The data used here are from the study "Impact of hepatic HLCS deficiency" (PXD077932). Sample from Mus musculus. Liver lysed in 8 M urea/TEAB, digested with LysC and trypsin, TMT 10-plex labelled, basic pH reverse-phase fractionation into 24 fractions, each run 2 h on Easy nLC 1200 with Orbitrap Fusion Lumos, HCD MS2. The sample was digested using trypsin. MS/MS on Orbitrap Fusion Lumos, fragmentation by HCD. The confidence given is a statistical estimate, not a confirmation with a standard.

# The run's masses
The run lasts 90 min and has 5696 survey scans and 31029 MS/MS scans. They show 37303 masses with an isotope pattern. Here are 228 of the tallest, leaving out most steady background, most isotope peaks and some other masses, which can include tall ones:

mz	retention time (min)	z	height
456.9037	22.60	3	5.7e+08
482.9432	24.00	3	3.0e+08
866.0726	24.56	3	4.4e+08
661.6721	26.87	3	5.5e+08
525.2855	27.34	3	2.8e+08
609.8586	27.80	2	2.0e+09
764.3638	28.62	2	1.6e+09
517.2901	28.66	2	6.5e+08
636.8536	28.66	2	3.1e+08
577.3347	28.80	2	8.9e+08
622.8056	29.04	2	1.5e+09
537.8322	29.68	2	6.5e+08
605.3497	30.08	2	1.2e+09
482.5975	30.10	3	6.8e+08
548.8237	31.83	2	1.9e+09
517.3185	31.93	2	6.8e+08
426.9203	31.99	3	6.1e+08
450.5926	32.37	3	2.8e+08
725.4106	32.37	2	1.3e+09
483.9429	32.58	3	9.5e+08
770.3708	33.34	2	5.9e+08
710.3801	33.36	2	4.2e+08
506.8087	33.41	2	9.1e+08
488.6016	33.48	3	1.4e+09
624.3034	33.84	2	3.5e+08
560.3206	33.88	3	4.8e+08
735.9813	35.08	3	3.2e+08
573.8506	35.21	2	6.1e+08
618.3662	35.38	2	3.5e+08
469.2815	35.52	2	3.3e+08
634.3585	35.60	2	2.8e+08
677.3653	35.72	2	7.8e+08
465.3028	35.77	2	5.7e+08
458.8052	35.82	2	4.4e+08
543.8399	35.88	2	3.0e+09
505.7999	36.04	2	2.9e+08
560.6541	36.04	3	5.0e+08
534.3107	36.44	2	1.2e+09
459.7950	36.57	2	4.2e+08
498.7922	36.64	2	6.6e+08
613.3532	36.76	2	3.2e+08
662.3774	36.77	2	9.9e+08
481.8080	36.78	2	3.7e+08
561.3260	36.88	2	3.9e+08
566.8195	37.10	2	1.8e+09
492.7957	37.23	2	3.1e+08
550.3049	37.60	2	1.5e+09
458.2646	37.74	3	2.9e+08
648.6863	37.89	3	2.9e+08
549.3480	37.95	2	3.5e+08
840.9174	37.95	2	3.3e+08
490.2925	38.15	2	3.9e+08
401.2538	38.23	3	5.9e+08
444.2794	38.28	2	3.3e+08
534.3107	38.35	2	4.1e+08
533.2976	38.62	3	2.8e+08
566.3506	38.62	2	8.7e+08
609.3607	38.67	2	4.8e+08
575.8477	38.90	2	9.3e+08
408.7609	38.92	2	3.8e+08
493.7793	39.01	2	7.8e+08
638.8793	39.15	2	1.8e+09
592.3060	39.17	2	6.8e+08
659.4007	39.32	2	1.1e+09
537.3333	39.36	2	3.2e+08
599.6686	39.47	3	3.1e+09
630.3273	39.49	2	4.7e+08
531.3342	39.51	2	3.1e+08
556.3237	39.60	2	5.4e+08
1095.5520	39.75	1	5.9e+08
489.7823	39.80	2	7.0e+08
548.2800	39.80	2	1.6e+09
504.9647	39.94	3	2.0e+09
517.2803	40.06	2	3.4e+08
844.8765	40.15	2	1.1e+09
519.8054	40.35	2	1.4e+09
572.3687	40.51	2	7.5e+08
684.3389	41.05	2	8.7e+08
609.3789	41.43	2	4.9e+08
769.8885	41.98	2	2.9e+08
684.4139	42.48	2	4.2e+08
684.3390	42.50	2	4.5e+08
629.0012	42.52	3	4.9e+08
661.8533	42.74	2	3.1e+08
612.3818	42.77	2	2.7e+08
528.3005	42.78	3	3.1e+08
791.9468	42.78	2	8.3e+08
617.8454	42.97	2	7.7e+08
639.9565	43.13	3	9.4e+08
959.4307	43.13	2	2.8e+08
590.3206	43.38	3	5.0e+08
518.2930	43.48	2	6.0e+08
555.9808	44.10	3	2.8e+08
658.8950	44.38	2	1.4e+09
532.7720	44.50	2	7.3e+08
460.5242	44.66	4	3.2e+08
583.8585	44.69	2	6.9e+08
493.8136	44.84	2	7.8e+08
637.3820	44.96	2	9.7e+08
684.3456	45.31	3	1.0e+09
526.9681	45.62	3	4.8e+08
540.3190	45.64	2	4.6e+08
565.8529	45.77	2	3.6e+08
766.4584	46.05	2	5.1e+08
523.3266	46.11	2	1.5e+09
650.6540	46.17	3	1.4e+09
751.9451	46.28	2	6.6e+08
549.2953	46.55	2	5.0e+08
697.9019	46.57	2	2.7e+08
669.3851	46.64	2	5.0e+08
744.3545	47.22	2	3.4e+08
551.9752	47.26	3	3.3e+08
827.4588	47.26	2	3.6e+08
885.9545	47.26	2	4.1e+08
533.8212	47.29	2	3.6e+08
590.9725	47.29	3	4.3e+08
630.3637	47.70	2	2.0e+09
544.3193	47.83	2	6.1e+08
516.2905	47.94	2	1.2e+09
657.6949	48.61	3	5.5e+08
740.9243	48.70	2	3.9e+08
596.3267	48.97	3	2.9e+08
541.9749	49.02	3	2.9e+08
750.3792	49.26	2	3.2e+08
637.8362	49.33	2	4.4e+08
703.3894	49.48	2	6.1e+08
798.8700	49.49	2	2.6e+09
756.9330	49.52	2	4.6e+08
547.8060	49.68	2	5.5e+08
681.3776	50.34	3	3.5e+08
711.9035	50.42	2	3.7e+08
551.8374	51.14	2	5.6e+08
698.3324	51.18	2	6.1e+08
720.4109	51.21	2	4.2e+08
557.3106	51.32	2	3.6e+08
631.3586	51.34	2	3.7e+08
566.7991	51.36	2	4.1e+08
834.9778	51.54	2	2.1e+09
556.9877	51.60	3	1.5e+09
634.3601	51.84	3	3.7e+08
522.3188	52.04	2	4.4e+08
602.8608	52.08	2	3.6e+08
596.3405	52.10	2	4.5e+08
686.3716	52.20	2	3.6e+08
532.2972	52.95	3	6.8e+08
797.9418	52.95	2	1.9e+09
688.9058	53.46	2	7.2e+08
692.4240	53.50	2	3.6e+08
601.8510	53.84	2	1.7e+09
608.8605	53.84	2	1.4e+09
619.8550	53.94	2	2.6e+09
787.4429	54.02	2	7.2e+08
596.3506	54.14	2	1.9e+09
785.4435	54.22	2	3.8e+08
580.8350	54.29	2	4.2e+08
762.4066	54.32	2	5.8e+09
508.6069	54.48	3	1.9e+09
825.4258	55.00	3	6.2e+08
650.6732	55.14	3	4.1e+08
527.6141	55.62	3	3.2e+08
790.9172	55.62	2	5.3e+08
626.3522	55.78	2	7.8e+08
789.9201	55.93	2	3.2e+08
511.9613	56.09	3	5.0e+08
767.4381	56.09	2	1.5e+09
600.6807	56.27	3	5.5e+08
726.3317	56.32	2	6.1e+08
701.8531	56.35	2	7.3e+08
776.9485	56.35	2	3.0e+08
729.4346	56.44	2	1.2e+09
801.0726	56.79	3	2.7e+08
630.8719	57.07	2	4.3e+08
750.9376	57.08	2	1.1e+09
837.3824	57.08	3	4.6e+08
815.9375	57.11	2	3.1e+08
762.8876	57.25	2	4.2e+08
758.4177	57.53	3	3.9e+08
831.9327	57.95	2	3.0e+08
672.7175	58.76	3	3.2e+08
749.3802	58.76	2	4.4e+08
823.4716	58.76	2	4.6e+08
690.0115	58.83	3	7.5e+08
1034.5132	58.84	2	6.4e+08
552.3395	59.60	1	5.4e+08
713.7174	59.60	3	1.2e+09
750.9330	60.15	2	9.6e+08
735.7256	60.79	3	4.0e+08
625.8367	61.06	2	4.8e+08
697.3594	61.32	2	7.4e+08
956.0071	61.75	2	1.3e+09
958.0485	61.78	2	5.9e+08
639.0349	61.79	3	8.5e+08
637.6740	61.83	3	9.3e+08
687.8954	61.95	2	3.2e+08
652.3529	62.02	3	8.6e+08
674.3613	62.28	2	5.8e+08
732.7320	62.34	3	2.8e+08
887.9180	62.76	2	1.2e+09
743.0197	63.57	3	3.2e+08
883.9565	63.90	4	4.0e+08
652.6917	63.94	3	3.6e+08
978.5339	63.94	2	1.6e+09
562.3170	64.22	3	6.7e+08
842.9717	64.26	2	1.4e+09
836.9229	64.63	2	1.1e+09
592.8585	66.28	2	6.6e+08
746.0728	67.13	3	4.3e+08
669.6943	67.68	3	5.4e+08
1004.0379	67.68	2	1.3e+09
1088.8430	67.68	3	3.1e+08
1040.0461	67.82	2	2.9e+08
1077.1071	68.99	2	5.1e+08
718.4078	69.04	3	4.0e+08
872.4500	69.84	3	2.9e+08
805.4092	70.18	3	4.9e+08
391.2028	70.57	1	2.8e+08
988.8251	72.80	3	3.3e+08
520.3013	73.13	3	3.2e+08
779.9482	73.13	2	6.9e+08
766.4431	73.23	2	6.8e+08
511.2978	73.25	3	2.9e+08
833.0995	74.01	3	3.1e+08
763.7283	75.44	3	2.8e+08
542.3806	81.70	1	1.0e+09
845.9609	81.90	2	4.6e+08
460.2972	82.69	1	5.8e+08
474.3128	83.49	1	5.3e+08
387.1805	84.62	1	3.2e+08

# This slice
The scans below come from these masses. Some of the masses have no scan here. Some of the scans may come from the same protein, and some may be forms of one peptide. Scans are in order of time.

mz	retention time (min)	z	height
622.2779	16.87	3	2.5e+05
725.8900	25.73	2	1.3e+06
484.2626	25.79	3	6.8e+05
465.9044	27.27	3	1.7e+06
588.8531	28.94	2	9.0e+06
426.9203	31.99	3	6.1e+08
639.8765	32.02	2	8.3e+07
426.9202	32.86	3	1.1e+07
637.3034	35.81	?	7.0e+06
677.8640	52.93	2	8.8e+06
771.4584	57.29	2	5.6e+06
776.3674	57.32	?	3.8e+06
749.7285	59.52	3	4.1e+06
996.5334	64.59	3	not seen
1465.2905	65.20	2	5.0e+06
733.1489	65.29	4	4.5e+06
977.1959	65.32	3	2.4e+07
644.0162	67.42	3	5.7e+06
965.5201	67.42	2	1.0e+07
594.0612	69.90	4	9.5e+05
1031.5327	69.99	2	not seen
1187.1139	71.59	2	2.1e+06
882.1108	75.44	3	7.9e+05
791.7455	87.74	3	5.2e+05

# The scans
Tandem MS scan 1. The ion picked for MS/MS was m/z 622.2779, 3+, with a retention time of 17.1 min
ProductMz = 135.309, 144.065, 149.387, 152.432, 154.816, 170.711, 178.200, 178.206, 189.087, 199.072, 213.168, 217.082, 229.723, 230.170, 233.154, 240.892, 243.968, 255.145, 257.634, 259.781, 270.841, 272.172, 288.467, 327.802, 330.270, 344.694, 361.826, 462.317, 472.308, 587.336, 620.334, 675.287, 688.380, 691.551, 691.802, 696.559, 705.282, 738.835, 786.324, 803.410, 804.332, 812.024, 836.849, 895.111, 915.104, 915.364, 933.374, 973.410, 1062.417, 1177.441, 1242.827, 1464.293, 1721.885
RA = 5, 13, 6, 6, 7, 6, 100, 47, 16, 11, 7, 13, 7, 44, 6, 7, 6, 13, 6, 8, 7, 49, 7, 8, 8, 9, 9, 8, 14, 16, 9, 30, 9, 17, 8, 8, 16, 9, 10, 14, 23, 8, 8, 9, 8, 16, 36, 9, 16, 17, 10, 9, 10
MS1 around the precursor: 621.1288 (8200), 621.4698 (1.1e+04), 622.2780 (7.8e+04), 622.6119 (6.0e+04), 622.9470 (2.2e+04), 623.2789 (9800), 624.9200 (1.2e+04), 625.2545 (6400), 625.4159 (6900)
Peaks accounted for:
272.172  y2 +PR
675.287  y5 +C(cam)NE
804.332  y6 +E
933.374  y7 +E
1062.417  y8 +E
1177.441  y9 +D
217.082  b2 +DT
688.380  b4 +NK(tmt)
344.694  b4^2
803.410  b5 +D
255.145  y2-NH3
786.324  y6-H2O
915.364  y7-H2O
199.072  b2-H2O
836.849  b12-H2O^2
189.087  a2
587.336  internal-NK(tmt)D
230.170  cleaved tag
Peptide candidates:
- DTNK(tmt)DEEEC(cam)NEPR | 0.99

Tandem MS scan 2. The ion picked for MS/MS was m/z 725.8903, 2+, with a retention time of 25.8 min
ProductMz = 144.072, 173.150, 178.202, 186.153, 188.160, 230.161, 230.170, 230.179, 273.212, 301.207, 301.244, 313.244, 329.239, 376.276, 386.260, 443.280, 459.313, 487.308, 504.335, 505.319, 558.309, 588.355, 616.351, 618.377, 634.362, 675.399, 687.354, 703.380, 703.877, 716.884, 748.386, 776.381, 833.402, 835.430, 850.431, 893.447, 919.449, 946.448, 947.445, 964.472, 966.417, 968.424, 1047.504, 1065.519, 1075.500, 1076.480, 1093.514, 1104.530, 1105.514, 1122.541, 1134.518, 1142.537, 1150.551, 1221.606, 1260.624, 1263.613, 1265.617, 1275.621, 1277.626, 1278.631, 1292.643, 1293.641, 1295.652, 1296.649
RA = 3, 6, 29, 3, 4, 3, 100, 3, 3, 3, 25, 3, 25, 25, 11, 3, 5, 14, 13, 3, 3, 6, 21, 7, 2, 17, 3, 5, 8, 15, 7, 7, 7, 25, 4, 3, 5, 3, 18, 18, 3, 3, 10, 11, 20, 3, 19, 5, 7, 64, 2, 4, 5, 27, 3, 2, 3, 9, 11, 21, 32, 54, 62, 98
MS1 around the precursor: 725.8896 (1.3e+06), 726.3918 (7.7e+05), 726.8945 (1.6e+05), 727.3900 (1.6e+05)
Peaks accounted for:
376.276  y1 +K(tmt)
504.335  y2 +Q
618.377  y3 +N
675.399  y4 +G
835.430  y5 +C(cam)
964.472  y6 +E
1065.519  y7 +T
1122.541  y8 +G
329.239  b1 +(tmt)-V
386.260  b2 +G
487.308  b3 +T
616.351  b4 +E
776.381  b5 +C(cam)
833.402  b6 +G
947.445  b7 +N
1075.500  b8 +Q
1047.504  y7-H2O
1104.530  y8-H2O
1105.514  y8-NH3
301.244  a1
459.313  a3
588.355  a4
748.386  a5
919.449  a7
716.884  p-H2O^2
230.170  cleaved tag
Peptide candidates:
- (tmt)-VGTEC(cam)GNQK(tmt) | 0.99

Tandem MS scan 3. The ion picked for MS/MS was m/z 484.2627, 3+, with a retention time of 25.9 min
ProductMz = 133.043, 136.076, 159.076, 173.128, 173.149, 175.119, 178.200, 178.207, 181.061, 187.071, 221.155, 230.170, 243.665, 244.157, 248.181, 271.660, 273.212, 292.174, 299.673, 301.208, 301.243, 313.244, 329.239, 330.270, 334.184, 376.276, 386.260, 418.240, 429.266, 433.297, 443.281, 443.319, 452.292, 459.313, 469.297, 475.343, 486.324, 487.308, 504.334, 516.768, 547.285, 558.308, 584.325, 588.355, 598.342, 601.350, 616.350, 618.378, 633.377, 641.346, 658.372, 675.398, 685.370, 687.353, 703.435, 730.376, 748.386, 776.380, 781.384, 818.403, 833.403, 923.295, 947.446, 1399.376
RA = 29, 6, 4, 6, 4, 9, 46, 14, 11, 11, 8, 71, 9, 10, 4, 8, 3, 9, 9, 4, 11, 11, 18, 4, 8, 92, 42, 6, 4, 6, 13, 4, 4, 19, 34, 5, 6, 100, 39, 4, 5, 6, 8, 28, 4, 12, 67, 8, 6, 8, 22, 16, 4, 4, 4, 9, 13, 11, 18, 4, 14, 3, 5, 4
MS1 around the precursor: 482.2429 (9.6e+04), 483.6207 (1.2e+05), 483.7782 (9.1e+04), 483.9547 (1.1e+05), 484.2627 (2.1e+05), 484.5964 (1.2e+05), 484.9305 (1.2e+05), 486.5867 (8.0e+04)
The same neutral mass as scan 2, at another charge and at about the same time. Recurring here: scan 2's b4, b5, b6, b7, y1, y2, y3 and y4.
Peaks accounted for:
376.276  y1 +K(tmt)
504.334  y2 +Q
618.378  y3 +N
675.398  y4 +G
329.239  b1 +(tmt)-V
386.260  b2 +G
487.308  b3 +T
616.350  b4 +E
776.380  b5 +C(cam)
833.403  b6 +G
947.446  b7 +N
486.324  y2-H2O
244.157  y2-NH3^2
601.350  y3-NH3
658.372  y4-NH3
818.403  y5-NH3
469.297  b3-H2O
598.342  b4-H2O
301.243  a1
459.313  a3
588.355  a4
748.386  a5
159.076  internal-GT
133.043  imm C(cam)
230.170  cleaved tag
Peptide candidates:
- (tmt)-VGTEC(cam)GNQK(tmt) | 0.99

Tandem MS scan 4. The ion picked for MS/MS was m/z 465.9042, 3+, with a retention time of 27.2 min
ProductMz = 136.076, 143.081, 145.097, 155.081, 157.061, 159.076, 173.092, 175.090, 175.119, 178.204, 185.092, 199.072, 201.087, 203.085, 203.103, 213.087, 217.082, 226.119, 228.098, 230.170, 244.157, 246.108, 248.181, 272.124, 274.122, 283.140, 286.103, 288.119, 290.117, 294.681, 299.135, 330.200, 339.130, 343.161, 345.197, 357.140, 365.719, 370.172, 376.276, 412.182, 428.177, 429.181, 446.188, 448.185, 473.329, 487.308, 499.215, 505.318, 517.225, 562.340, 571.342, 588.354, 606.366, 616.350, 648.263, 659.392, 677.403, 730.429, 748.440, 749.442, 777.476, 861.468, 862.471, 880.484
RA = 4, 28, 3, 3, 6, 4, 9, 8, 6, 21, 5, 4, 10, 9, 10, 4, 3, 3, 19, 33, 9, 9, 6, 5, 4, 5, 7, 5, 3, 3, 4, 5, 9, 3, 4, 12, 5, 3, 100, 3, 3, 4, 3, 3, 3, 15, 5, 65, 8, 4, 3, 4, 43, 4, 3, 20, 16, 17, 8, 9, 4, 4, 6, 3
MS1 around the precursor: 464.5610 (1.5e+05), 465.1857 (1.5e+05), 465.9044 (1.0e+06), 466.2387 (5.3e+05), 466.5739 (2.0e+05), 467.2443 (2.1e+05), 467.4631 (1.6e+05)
Peaks accounted for:
376.276  y1 +K(tmt)
505.318  y2 +E
606.366  y3 +T
677.403  y4 +A
748.440  y5 +A
143.081  b2 +AA
272.124  b3 +E
446.188  b5 +SS
517.225  b6 +A
648.263  b7 +M
487.308  y2-H2O
244.157  y2-H2O^2
588.354  y3-H2O
294.681  y3-H2O^2
659.392  y4-H2O
330.200  y4-H2O^2
730.429  y5-H2O
365.719  y5-H2O^2
861.468  y6-H2O
428.177  b5-H2O
499.215  b6-H2O
145.097  internal-AT-CO
155.081  internal-AT-H2O
159.076  internal-SA
173.092  internal-AT
175.090  internal-AM-CO
199.072  internal-ES-H2O
201.087  internal-AE
203.085  internal-AM
217.082  internal-ES
228.098  internal-SSA-H2O
246.108  internal-SSA
274.122  internal-AMA
288.119  internal-AES
290.117  internal-SAM
230.170  cleaved tag
Peptide candidates:
- AAESSAMAATEK(tmt) | 0.99

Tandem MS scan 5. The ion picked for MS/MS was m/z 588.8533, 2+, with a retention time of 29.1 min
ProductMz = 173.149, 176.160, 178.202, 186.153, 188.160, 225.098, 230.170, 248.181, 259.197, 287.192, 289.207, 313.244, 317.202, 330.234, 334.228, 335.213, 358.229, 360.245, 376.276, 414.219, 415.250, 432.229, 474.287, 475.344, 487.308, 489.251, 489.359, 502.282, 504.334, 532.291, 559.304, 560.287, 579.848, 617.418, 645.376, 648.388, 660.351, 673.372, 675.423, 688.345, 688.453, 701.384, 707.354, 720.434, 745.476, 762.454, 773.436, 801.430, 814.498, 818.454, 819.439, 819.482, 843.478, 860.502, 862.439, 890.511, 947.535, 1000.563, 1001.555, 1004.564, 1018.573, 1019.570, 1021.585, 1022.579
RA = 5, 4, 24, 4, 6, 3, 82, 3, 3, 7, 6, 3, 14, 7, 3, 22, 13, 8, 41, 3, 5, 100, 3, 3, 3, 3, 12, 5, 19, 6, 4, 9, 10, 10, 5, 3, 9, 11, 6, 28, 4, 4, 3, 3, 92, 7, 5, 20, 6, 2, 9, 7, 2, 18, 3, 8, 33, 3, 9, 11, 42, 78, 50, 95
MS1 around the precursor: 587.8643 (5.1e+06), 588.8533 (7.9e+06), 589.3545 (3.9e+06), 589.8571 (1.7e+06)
Peaks accounted for:
376.276  y1 +K(tmt)
489.359  y2 +L
675.423  y4 +GE
762.454  y5 +S
819.482  y6 +G
890.511  y7 +A
287.192  b1 +(tmt)-G
358.229  b2 +A
415.250  b3 +G
502.282  b4 +S
559.304  b5 +G
688.345  b6 +E
801.430  b7 +L
259.197  a1
330.234  a2
474.287  a4
660.351  a6
773.436  a7
579.848  p-H2O^2
230.170  cleaved tag
Peptide candidates:
- (tmt)-GAGSGELK(tmt) | 0.99

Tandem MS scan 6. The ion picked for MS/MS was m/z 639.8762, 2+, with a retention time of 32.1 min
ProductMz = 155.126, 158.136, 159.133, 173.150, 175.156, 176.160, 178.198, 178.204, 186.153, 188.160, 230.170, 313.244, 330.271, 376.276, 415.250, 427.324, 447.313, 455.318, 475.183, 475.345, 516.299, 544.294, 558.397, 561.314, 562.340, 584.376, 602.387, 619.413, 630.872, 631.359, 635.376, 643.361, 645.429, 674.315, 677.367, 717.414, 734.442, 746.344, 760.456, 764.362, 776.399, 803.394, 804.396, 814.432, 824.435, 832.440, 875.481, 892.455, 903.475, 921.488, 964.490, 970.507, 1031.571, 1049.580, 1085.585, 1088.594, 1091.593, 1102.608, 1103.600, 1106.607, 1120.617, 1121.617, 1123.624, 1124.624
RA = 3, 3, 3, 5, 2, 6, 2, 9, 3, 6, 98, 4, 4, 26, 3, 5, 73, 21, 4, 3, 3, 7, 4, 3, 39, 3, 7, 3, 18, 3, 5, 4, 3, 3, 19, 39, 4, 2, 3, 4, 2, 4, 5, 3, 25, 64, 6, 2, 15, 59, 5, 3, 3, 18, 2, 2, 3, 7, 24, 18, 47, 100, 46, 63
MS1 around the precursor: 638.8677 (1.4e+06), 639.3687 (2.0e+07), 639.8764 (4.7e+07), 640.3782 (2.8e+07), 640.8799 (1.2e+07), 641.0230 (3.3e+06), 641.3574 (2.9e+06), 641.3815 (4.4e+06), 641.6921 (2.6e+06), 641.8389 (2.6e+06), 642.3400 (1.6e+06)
Peaks accounted for:
376.276  y1 +K(tmt)
447.313  y2 +A
562.340  y3 +D
677.367  y4 +D
824.435  y5 +F
921.488  y6 +P
455.318  b2 +K(tmt)P
602.387  b3 +F
717.414  b4 +D
832.440  b5 +D
903.475  b6 +A
584.376  b3-H2O
814.432  b5-H2O
330.271  a1
427.324  a2
875.481  a6
630.872  p-H2O^2
631.359  p-NH3^2
475.183  internal-PFDD
230.170  cleaved tag
Peptide candidates:
- K(tmt)PFDDAK(tmt) | 0.85
- (tmt)-KPFDDAK(tmt) | 0.05
The fragments leave the site open.

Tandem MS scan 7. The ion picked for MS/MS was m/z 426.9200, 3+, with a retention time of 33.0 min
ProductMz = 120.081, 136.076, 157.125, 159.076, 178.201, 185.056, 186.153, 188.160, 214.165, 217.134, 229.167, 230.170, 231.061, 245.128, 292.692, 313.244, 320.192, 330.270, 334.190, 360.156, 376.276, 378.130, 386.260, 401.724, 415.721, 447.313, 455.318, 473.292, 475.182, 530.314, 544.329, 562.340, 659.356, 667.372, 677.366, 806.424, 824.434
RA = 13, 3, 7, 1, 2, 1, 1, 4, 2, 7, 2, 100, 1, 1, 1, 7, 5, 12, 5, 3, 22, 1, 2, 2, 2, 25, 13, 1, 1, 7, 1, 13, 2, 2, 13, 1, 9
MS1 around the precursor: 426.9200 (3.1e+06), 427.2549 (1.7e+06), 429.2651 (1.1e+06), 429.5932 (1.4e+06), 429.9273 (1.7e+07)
The same neutral mass as scan 6, in a different charge state. Shared peaks include scan 6's b2, y1, y2, y3, y4 and y5.
Peaks accounted for:
376.276  y1 +K(tmt)
447.313  y2 +A
562.340  y3 +D
677.366  y4 +D
824.434  y5 +F
455.318  b2 +K(tmt)P
544.329  y3-H2O
659.356  y4-H2O
806.424  y5-H2O
292.692  b3-H2O^2
330.270  a1
217.134  internal-PF-CO
231.061  internal-DD
245.128  internal-PF
360.156  internal-PFD
378.130  internal-FDD
475.182  internal-PFDD
120.081  imm F
230.170  cleaved tag
Peptide candidates:
- K(tmt)PFDDAK(tmt) | 0.90

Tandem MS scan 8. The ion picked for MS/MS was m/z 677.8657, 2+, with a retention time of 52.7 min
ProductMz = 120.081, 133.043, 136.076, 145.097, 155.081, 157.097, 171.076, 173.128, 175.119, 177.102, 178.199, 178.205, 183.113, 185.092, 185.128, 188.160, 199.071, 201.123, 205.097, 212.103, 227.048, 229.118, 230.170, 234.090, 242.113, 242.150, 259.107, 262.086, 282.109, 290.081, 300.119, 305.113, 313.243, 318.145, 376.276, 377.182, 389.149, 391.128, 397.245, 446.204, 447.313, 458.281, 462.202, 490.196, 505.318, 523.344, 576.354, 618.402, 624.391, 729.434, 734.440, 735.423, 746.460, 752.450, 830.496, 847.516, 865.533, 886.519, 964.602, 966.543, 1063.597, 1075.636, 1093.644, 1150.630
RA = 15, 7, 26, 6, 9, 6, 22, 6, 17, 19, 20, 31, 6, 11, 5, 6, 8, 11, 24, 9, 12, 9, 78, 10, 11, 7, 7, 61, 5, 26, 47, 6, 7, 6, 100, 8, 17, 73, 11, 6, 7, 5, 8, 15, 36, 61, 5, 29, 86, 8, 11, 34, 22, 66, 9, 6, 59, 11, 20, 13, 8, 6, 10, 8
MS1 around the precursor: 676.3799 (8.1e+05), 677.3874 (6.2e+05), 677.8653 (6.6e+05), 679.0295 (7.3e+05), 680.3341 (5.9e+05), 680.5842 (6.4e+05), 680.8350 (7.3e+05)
Peaks accounted for:
376.276  y1 +K(tmt)
523.344  y2 +F
624.391  y3 +T
752.450  y4 +Q
865.533  y5 +L
964.602  y6 +V
1093.644  y7 +E
262.086  b2 +TC(cam)
391.128  b3 +E
490.196  b4 +V
734.440  y4-H2O
735.423  y4-NH3
847.516  y5-H2O
1075.636  y7-H2O
234.090  a2
462.202  a4
201.123  internal-EV-CO
229.118  internal-EV
242.150  internal-LQ
290.081  internal-C(cam)E
377.182  internal-QTF
389.149  internal-C(cam)EV
120.081  imm F
133.043  imm C(cam)
230.170  cleaved tag
Peptide candidates:
- TC(cam)EVLQTFK(tmt) | 0.99

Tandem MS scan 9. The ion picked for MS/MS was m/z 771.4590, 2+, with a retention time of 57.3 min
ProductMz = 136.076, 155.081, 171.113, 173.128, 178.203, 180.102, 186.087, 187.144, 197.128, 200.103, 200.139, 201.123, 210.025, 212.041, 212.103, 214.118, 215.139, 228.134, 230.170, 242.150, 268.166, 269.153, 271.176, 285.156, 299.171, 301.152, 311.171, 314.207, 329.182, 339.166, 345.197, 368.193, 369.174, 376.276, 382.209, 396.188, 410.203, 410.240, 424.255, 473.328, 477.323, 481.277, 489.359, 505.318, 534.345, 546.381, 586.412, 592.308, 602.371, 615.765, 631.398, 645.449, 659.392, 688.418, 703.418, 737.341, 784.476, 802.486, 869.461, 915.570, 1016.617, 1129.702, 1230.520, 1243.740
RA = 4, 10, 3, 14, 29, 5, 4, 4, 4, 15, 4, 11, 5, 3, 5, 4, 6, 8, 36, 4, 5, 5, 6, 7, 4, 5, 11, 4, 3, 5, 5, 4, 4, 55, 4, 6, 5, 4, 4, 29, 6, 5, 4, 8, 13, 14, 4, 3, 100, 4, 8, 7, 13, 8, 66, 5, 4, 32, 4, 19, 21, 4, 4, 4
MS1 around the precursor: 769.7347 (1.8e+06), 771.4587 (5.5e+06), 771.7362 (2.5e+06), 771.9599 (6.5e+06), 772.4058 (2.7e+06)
Peaks accounted for:
376.276  y1 +K(tmt)
505.318  y2 +E
602.371  y3 +P
703.418  y4 +T
802.486  y5 +V
915.570  y6 +L
1016.617  y7 +T
1129.702  y8 +L
1243.740  y9 +N
200.103  b3 +GAA
299.171  b4 +V
784.476  y5-H2O
396.188  b5-NH3
271.176  a4
171.113  internal-AV
173.128  internal-VT-CO
187.144  internal-LT-CO
197.128  internal-LT-H2O
200.139  internal-NL-CO
201.123  internal-VT
214.118  internal-VN
215.139  internal-LT
228.134  internal-NL
242.150  internal-AAV
285.156  internal-AVN
311.171  internal-NLT-H2O
314.207  internal-TLV
329.182  internal-NLT
230.170  cleaved tag
Peptide candidates:
- GAAVNLTLVTPEK(tmt) | 0.99

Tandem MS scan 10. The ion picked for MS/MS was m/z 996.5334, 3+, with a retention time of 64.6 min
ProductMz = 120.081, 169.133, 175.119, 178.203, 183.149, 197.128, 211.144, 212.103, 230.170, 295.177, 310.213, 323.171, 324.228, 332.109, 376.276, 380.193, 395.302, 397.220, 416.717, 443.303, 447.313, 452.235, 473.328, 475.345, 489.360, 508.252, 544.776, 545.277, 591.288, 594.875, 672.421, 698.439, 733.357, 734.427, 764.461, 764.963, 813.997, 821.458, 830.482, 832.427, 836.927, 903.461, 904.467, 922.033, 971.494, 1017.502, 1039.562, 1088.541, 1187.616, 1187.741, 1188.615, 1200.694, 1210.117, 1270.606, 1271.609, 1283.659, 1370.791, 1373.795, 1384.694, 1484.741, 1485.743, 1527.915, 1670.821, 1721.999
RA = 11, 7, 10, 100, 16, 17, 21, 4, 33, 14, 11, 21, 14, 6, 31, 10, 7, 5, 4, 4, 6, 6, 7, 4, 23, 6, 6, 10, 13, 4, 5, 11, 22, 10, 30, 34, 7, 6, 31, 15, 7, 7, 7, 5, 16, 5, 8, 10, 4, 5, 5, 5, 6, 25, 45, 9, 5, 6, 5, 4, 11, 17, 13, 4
Peaks accounted for:
376.276  y1 +K(tmt)
489.360  y2 +L
830.482  y5 +PED
1187.741  y6 +K(tmt)
672.421  y8^2 +GV
1527.915  y10 +PS
764.461  y10^2
813.997  y11^2 +V
922.033  y13^2 +SE
197.128  b2 +VP
310.213  b3 +L
169.133  a2
324.228  internal-PLL
332.109  internal-SDE
698.439  internal-PSGVK(tmt)
120.081  imm F
230.170  cleaved tag
764.963  y10^2+i
Peptide candidates:
- VPLLFSDEEDSEVPSGVK(tmt)PEDLK(tmt) | 0.90

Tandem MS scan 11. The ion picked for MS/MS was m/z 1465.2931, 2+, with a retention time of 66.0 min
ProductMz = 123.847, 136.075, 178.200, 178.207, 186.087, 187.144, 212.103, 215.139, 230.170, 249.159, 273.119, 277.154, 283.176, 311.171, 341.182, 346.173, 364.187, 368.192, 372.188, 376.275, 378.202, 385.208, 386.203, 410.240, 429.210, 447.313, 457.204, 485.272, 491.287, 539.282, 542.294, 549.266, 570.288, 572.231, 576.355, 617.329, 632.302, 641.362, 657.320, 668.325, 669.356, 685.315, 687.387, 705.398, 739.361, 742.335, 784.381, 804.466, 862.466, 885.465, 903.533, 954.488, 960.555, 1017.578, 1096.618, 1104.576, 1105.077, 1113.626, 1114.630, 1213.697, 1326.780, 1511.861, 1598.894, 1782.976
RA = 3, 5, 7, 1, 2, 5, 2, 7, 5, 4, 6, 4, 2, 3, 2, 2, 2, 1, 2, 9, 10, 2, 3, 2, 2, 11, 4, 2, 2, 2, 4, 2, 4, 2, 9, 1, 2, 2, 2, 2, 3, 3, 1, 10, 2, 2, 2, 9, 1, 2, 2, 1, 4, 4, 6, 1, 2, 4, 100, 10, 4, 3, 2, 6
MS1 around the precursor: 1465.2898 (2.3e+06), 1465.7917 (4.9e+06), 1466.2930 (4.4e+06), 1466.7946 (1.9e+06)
Peaks accounted for:
376.275  y1 +K(tmt)
447.313  y2 +A
576.355  y3 +E
705.398  y4 +E
804.466  y5 +V
903.533  y6 +V
960.555  y7 +G
1017.578  y8 +G
1114.630  y9 +P
1213.697  y10 +V
1326.780  y11 +L
1511.861  y13 +GQ
1598.894  y14 +S
1782.976  y16 +PS
215.139  b2 +TI
378.202  b3 +Y
491.287  b4 +I
862.466  b8
687.387  y4-H2O
1096.618  y9-H2O
617.329  b6-H2O
187.144  a2
186.087  internal-GQ
212.103  internal-PGG
249.159  internal-IY-CO
273.119  internal-SGQ
277.154  internal-IY
311.171  internal-VPGG
346.173  internal-YIS-H2O
364.187  internal-YIS
372.188  internal-SGQV
385.208  internal-VGLD
386.203  internal-ISGQ
410.240  internal-PGGVV
457.204  internal-PSSGQ
539.282  internal-PGGVVE
570.288  internal-PSSGQL
136.075  imm Y
230.170  cleaved tag
Peptide candidates:
- TIYISGQVGLDPSSGQLVPGGVVEEAK(tmt) | 0.99

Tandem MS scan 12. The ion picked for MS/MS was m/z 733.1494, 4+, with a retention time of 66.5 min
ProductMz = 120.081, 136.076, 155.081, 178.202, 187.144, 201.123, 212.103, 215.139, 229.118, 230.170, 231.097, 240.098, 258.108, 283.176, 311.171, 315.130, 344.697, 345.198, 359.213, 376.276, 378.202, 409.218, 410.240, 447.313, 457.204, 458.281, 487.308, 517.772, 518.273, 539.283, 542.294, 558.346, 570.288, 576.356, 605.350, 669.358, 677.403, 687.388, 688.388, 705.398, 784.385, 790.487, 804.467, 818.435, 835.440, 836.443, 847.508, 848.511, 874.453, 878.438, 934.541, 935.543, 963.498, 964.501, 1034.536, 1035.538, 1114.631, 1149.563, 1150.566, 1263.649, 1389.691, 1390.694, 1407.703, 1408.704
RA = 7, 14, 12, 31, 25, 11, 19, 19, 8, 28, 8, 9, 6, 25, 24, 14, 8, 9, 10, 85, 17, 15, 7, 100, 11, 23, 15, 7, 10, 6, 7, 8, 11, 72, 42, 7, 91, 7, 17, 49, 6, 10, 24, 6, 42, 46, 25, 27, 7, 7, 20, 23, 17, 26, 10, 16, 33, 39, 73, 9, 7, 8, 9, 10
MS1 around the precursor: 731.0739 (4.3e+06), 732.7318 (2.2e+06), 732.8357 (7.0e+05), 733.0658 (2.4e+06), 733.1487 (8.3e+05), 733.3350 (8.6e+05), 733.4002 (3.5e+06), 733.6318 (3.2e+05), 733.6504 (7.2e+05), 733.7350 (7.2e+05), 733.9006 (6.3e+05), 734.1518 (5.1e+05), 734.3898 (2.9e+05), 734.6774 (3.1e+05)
The same neutral mass as scan 11, at another charge and at about the same time. Recurring here: that scan's b2, b3, y1, y2, y3, y4, y5 and y9.
Peaks accounted for:
376.276  y1 +K(tmt)
447.313  y2 +A
576.356  y3 +E
705.398  y4 +E
804.467  y5 +V
1114.631  y9
215.139  b2 +TI
378.202  b3 +Y
558.346  y3-H2O
687.388  y4-H2O
187.144  a2
212.103  internal-PGG
311.171  internal-VPGG
410.240  internal-PGGVV
457.204  internal-PSSGQ
539.283  internal-PGGVVE
570.288  internal-PSSGQL
136.076  imm Y
230.170  cleaved tag
Peptide candidates:
- TIYISGQVGLDPSSGQLVPGGVVEEAK(tmt) | 0.90

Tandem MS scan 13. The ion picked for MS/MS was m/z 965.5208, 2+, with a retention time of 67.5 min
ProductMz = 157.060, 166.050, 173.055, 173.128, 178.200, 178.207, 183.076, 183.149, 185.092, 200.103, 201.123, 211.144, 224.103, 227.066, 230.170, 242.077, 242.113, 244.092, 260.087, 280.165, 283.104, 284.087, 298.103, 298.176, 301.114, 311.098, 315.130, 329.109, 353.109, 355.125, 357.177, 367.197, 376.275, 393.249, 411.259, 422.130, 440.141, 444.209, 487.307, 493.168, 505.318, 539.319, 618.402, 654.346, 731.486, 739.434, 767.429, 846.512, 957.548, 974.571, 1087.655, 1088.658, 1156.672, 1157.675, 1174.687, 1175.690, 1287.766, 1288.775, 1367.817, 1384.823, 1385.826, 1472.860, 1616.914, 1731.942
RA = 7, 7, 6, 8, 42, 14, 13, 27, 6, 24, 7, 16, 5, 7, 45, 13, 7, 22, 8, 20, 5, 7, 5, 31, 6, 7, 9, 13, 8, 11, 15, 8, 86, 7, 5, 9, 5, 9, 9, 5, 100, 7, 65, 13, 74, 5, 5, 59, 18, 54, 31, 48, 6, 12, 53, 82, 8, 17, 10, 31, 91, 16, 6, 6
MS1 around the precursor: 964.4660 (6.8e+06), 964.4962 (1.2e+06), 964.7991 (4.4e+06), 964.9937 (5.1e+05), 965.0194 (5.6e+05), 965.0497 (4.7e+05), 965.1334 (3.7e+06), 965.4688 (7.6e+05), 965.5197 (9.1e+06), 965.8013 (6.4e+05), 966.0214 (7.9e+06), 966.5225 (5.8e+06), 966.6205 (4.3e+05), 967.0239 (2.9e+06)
Peaks accounted for:
376.275  y1 +K(tmt)
505.318  y2 +E
618.402  y3 +I
731.486  y4 +L
846.512  y5 +D
974.571  y6 +Q
1087.655  y7 +L
1174.687  y8 +S
1287.766  y9 +L
1384.823  y10 +P
200.103  b2 +AQ
315.130  b3 +D
487.307  y2-H2O
957.548  y6-NH3
1156.672  y8-H2O
183.076  b2-NH3
298.103  b3-NH3
355.125  b4-NH3
173.055  internal-DG
173.128  internal-LS-CO
183.149  internal-PL-CO
185.092  internal-SP
201.123  internal-LS
211.144  internal-PL
242.077  internal-DGS-H2O
244.092  internal-QD
260.087  internal-DGS
280.165  internal-SPL-H2O
298.176  internal-SPL
301.114  internal-QDG
357.177  internal-LQD
411.259  internal-PLSL
444.209  internal-SLQD
539.319  internal-PLSLQ
654.346  internal-PLSLQD
230.170  cleaved tag
Peptide candidates:
- AQDGSSPLSLQDLIEK(tmt) | 0.99

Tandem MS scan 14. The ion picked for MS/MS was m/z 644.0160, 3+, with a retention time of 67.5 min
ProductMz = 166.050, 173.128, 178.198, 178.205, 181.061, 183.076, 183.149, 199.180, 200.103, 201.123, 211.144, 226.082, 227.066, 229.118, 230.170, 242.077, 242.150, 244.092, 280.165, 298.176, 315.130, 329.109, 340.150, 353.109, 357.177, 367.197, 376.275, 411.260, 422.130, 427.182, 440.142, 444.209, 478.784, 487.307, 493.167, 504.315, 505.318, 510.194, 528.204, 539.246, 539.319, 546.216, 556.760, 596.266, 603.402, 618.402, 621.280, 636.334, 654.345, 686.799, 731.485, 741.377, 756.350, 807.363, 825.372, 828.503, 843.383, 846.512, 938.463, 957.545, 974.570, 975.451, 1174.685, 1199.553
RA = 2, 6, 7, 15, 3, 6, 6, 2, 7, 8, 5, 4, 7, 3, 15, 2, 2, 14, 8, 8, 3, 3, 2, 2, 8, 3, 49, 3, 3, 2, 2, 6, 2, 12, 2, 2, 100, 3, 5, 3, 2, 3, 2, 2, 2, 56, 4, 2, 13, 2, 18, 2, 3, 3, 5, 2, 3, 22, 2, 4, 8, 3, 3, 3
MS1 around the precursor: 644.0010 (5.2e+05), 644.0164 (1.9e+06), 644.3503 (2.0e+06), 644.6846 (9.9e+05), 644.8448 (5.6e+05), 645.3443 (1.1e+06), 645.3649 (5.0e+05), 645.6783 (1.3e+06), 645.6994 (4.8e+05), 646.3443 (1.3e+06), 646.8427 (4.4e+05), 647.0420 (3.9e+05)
The same neutral mass as scan 13, in a different charge state and at about the same time. The peaks in common include scan 13's b3, y1, y2, y3, y4, y5, y6 and y8.
Peaks accounted for:
376.275  y1 +K(tmt)
505.318  y2 +E
618.402  y3 +I
731.485  y4 +L
846.512  y5 +D
974.570  y6 +Q
1174.685  y8 +SL
200.103  b2 +AQ
315.130  b3 +D
546.216  b6 +GSS
756.350  b8 +PL
843.383  b9 +S
1199.553  b12 +LQD
487.307  y2-H2O
828.503  y5-H2O
957.545  y6-NH3
478.784  y6-H2O^2
183.076  b2-NH3
528.204  b6-H2O
825.372  b9-H2O
938.463  b10-H2O
173.128  internal-LS-CO
183.149  internal-PL-CO
201.123  internal-LS
211.144  internal-PL
229.118  internal-DL
242.150  internal-LQ
244.092  internal-QD
280.165  internal-SPL-H2O
298.176  internal-SPL
357.177  internal-LQD
411.260  internal-PLSL
444.209  internal-SLQD
539.319  internal-PLSLQ
654.345  internal-PLSLQD
230.170  cleaved tag
Peptide candidates:
- AQDGSSPLSLQDLIEK(tmt) | 0.99

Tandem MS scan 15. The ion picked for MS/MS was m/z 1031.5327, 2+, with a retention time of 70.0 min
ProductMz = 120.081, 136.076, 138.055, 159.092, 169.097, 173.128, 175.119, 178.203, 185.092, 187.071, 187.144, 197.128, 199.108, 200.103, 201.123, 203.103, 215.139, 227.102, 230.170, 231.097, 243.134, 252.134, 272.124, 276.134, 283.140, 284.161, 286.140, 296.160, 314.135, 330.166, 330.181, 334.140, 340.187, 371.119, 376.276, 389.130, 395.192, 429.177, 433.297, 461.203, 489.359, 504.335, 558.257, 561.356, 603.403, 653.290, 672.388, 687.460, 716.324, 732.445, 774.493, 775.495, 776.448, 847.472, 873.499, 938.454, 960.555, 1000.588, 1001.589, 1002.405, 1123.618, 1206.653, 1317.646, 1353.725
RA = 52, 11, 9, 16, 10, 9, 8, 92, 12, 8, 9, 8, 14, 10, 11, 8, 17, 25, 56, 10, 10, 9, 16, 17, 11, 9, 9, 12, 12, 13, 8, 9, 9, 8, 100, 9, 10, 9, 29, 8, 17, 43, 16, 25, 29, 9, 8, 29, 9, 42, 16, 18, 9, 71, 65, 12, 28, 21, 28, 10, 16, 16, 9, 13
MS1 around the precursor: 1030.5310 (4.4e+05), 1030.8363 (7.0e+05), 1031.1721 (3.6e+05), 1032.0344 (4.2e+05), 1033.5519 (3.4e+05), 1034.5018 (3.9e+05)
Peaks accounted for: no assignments
Peptide candidates: no confident match

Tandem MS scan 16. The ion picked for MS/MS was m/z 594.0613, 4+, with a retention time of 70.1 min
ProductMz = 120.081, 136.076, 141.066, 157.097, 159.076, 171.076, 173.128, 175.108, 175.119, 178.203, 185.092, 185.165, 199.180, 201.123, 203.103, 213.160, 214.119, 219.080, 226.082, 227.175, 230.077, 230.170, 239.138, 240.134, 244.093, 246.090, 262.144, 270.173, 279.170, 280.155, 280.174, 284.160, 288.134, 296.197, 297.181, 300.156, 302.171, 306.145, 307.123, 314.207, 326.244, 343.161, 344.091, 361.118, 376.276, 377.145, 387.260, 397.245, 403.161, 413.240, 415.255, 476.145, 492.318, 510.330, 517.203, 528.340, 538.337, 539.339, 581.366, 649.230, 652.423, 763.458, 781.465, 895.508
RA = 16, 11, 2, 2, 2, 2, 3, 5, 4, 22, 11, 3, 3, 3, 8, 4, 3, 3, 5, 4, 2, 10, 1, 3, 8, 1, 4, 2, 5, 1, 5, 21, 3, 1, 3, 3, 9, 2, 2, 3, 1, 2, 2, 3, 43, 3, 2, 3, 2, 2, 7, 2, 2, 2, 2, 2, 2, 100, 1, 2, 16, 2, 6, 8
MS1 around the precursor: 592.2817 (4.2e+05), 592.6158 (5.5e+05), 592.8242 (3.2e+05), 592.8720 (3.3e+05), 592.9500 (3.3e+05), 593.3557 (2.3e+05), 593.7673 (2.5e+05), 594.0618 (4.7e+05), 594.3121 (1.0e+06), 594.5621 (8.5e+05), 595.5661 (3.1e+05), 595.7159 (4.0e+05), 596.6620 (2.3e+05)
Peaks accounted for:
376.276  y1 +K(tmt)
539.339  y2 +Y
270.173  y2^2
652.423  y3 +I
781.465  y4 +E
895.508  y5 +N
203.103  b2 +TT
302.171  b3 +V
415.255  b4 +L
528.340  b5 +L
763.458  y4-H2O
185.092  b2-H2O
284.160  b3-H2O
397.245  b4-H2O
510.330  b5-H2O
581.366  b6-H2O
175.108  a2
387.260  a4
141.066  internal-GT-H2O
159.076  internal-GT
173.128  internal-TV-CO
185.165  internal-VL-CO
199.180  internal-LL-CO
201.123  internal-TV
213.160  internal-VL
214.119  internal-VN
226.082  internal-NE-H2O
227.175  internal-LL
230.077  internal-ND
244.093  internal-NE
246.090  internal-MN
288.134  internal-FGT-H2O
296.197  internal-TVL-H2O
300.156  internal-LAD
306.145  internal-FGT
314.207  internal-TVL
326.244  internal-VLL
343.161  internal-VNE
361.118  internal-DMN
377.145  internal-NDF
413.240  internal-LLAD
476.145  internal-DMND
120.081  imm F
136.076  imm Y
230.170  cleaved tag
Peptide candidates:
- TTVLLADMNDFGTVNEIYK(tmt) | 0.99

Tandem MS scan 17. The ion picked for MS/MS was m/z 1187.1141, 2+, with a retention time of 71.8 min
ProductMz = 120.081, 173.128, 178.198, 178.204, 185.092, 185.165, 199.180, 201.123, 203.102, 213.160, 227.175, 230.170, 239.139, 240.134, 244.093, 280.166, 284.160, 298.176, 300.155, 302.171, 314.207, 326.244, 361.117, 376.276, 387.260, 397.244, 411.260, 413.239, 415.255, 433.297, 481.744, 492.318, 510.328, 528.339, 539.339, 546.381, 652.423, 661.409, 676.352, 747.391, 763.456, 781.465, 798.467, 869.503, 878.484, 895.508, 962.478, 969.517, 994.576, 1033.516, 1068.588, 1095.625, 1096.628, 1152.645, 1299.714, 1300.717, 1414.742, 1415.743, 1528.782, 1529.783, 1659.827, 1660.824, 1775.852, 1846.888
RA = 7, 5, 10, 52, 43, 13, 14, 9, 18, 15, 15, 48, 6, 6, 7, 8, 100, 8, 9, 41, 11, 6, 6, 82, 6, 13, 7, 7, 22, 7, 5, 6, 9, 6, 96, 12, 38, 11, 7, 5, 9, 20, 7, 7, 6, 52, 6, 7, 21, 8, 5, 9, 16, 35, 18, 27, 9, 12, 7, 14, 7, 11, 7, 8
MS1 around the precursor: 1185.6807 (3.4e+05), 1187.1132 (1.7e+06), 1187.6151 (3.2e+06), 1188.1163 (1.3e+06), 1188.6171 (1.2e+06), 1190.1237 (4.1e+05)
The same neutral mass as scan 16, in a different charge state, but 2 min later. The peaks in common include that scan's b3, b4, b5, y1, y2, y3, y4 and y5.
Peaks accounted for:
376.276  y1 +K(tmt)
539.339  y2 +Y
652.423  y3 +I
781.465  y4 +E
895.508  y5 +N
994.576  y6 +V
1095.625  y7 +T
1152.645  y8 +G
1299.714  y9 +F
1414.742  y10 +D
1528.782  y11 +N
1659.827  y12 +M
203.102  b2 +TT
302.171  b3 +V
415.255  b4 +L
528.339  b5 +L
763.456  y4-H2O
878.484  y5-NH3
185.092  b2-H2O
284.160  b3-H2O
397.244  b4-H2O
510.328  b5-H2O
387.260  a4
173.128  internal-TV-CO
185.165  internal-VL-CO
199.180  internal-LL-CO
201.123  internal-TV
213.160  internal-VL
227.175  internal-LL
244.093  internal-NE
300.155  internal-LAD
314.207  internal-TVL
326.244  internal-VLL
361.117  internal-DMN
413.239  internal-LLAD
120.081  imm F
230.170  cleaved tag
1300.717  y9+i
1415.743  y10+i
1660.824  y12+i
Peptide candidates:
- TTVLLADMNDFGTVNEIYK(tmt) | 0.99

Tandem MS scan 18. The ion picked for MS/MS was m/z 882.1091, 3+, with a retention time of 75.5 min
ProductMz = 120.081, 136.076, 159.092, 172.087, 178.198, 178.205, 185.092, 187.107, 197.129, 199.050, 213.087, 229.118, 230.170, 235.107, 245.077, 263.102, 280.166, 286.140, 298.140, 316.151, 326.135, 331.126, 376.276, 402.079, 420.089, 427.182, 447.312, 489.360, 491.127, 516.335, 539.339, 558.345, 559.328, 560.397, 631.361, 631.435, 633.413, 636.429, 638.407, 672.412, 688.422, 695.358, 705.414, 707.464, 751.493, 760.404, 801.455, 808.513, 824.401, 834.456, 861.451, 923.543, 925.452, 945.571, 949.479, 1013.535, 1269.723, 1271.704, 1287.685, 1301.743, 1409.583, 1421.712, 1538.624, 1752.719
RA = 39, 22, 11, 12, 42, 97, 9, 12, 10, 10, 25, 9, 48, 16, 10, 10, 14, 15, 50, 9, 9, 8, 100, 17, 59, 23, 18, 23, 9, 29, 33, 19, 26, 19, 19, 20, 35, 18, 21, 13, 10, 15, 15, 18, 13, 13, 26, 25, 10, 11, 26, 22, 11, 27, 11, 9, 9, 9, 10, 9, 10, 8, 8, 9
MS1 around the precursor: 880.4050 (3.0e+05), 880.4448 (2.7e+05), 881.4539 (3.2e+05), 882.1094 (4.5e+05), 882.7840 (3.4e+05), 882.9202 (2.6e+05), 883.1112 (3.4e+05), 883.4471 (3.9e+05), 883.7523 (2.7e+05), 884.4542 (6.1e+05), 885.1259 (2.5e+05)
Peaks accounted for:
376.276  y1 +K(tmt)
447.312  y2 +A
560.397  y3 +I
631.435  y4 +A
558.345  b3 +(tmt)-TNL
705.414  b4 +F
834.456  b5 +E
949.479  b6 +D
1409.583  b10
1538.624  b11 +E
1752.719  b13 +VD
120.081  imm F
230.170  cleaved tag
Peptide candidates:
- (tmt)-TNLFEDDDDDEVDLFAIAK(tmt) via the M+1 peak | 0.99

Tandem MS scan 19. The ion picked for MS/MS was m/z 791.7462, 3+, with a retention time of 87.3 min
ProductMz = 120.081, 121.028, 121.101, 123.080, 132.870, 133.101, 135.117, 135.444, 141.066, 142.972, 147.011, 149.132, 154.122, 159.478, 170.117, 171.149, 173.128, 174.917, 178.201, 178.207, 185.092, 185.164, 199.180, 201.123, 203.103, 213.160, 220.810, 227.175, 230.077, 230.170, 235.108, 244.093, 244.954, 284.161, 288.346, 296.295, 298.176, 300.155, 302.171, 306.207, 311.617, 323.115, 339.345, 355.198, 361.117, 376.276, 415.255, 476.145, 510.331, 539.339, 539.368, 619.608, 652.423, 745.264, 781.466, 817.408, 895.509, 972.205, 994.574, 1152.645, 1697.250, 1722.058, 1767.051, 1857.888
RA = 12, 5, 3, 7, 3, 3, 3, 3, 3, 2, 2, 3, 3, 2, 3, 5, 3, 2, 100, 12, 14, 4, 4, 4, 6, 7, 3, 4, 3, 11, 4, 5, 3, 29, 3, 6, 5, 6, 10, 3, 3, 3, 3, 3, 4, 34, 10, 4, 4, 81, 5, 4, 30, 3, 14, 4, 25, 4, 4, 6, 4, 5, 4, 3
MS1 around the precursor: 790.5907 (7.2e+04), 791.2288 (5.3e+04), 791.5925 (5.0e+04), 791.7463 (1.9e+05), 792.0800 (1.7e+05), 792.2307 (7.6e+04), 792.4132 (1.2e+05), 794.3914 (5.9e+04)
Same neutral mass as scan 16, in a different charge state, but 17 min later. Recurring here: that scan's b2, b3, b4, y1, y2, y3, y4 and y5.
Peaks accounted for:
376.276  y1 +K(tmt)
539.339  y2 +Y
652.423  y3 +I
781.466  y4 +E
895.509  y5 +N
994.574  y6 +V
1152.645  y8 +GT
203.103  b2 +TT
302.171  b3 +V
415.255  b4 +L
185.092  b2-H2O
284.161  b3-H2O
510.331  b5-H2O
173.128  internal-TV-CO
185.164  internal-VL-CO
199.180  internal-LL-CO
201.123  internal-TV
213.160  internal-VL
227.175  internal-LL
230.077  internal-ND
244.093  internal-NE
300.155  internal-LAD
361.117  internal-DMN
476.145  internal-DMND
120.081  imm F
230.170  cleaved tag
Peptide candidates:
- TTVLLADMNDFGTVNEIYK(tmt) | 0.99

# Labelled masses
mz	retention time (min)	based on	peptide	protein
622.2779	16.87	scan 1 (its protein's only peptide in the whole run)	DTNK(tmt)DEEEC(cam)NEPR	Hectd1 (rests on one peptide)
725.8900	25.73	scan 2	(tmt)-VGTEC(cam)GNQK(tmt)	Flna
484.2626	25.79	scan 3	(tmt)-VGTEC(cam)GNQK(tmt)	Flna
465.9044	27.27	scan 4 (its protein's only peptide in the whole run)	AAESSAMAATEK(tmt)	Ndufa7 (rests on one peptide)
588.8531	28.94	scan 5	(tmt)-GAGSGELK(tmt)	Flna (or a close relative)
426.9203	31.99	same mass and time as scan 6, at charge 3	K(tmt)PFDDAK(tmt) (site uncertain)	Gsta3
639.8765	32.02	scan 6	K(tmt)PFDDAK(tmt) (site uncertain)	Gsta3
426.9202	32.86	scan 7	K(tmt)PFDDAK(tmt)	Gsta3
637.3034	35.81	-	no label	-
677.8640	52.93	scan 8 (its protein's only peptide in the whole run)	TC(cam)EVLQTFK(tmt)	Serpinb9 (rests on one peptide)
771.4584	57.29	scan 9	GAAVNLTLVTPEK(tmt)	Slc25a22 (or a close relative)
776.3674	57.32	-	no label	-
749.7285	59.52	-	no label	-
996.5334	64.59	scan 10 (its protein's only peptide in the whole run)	VPLLFSDEEDSEVPSGVK(tmt)PEDLK(tmt)	Washc2 (rests on one peptide)
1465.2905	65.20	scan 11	TIYISGQVGLDPSSGQLVPGGVVEEAK(tmt)	Rida
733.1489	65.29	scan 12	TIYISGQVGLDPSSGQLVPGGVVEEAK(tmt)	Rida
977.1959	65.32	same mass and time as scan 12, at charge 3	TIYISGQVGLDPSSGQLVPGGVVEEAK(tmt)	Rida
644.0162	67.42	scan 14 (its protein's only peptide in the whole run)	AQDGSSPLSLQDLIEK(tmt)	Sec31a (rests on one peptide)
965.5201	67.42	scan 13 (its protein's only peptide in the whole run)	AQDGSSPLSLQDLIEK(tmt)	Sec31a (rests on one peptide)
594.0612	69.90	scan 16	TTVLLADMNDFGTVNEIYK(tmt)	Rida
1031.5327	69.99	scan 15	no label	-
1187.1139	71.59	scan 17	TTVLLADMNDFGTVNEIYK(tmt)	Rida
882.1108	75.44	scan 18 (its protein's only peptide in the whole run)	(tmt)-TNLFEDDDDDEVDLFAIAK(tmt) via the M+1 peak	Washc2 (rests on one peptide)
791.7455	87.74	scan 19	TTVLLADMNDFGTVNEIYK(tmt)	Rida

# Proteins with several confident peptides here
- Scans 2, 3 and 5: 2 peptides of Filamin-A (Flna, Q8BTM8). These scans cover residues 509-516 and 570-578 of its 2647 residues. 1 of the peptides could also come from a close relative.
- Scans 10 and 18: 2 peptides of WASH complex subunit 2 (Washc2, Q6PGL7). These scans cover residues 656-674 and 718-740 of its 1334 residues.
- Scans 11, 12, 16, 17 and 19: 2 peptides of 2-iminobutanoate/2-iminopropanoate deaminase (Rida, P52760). These scans cover residues 30-56 and 79-97 of its 135 residues.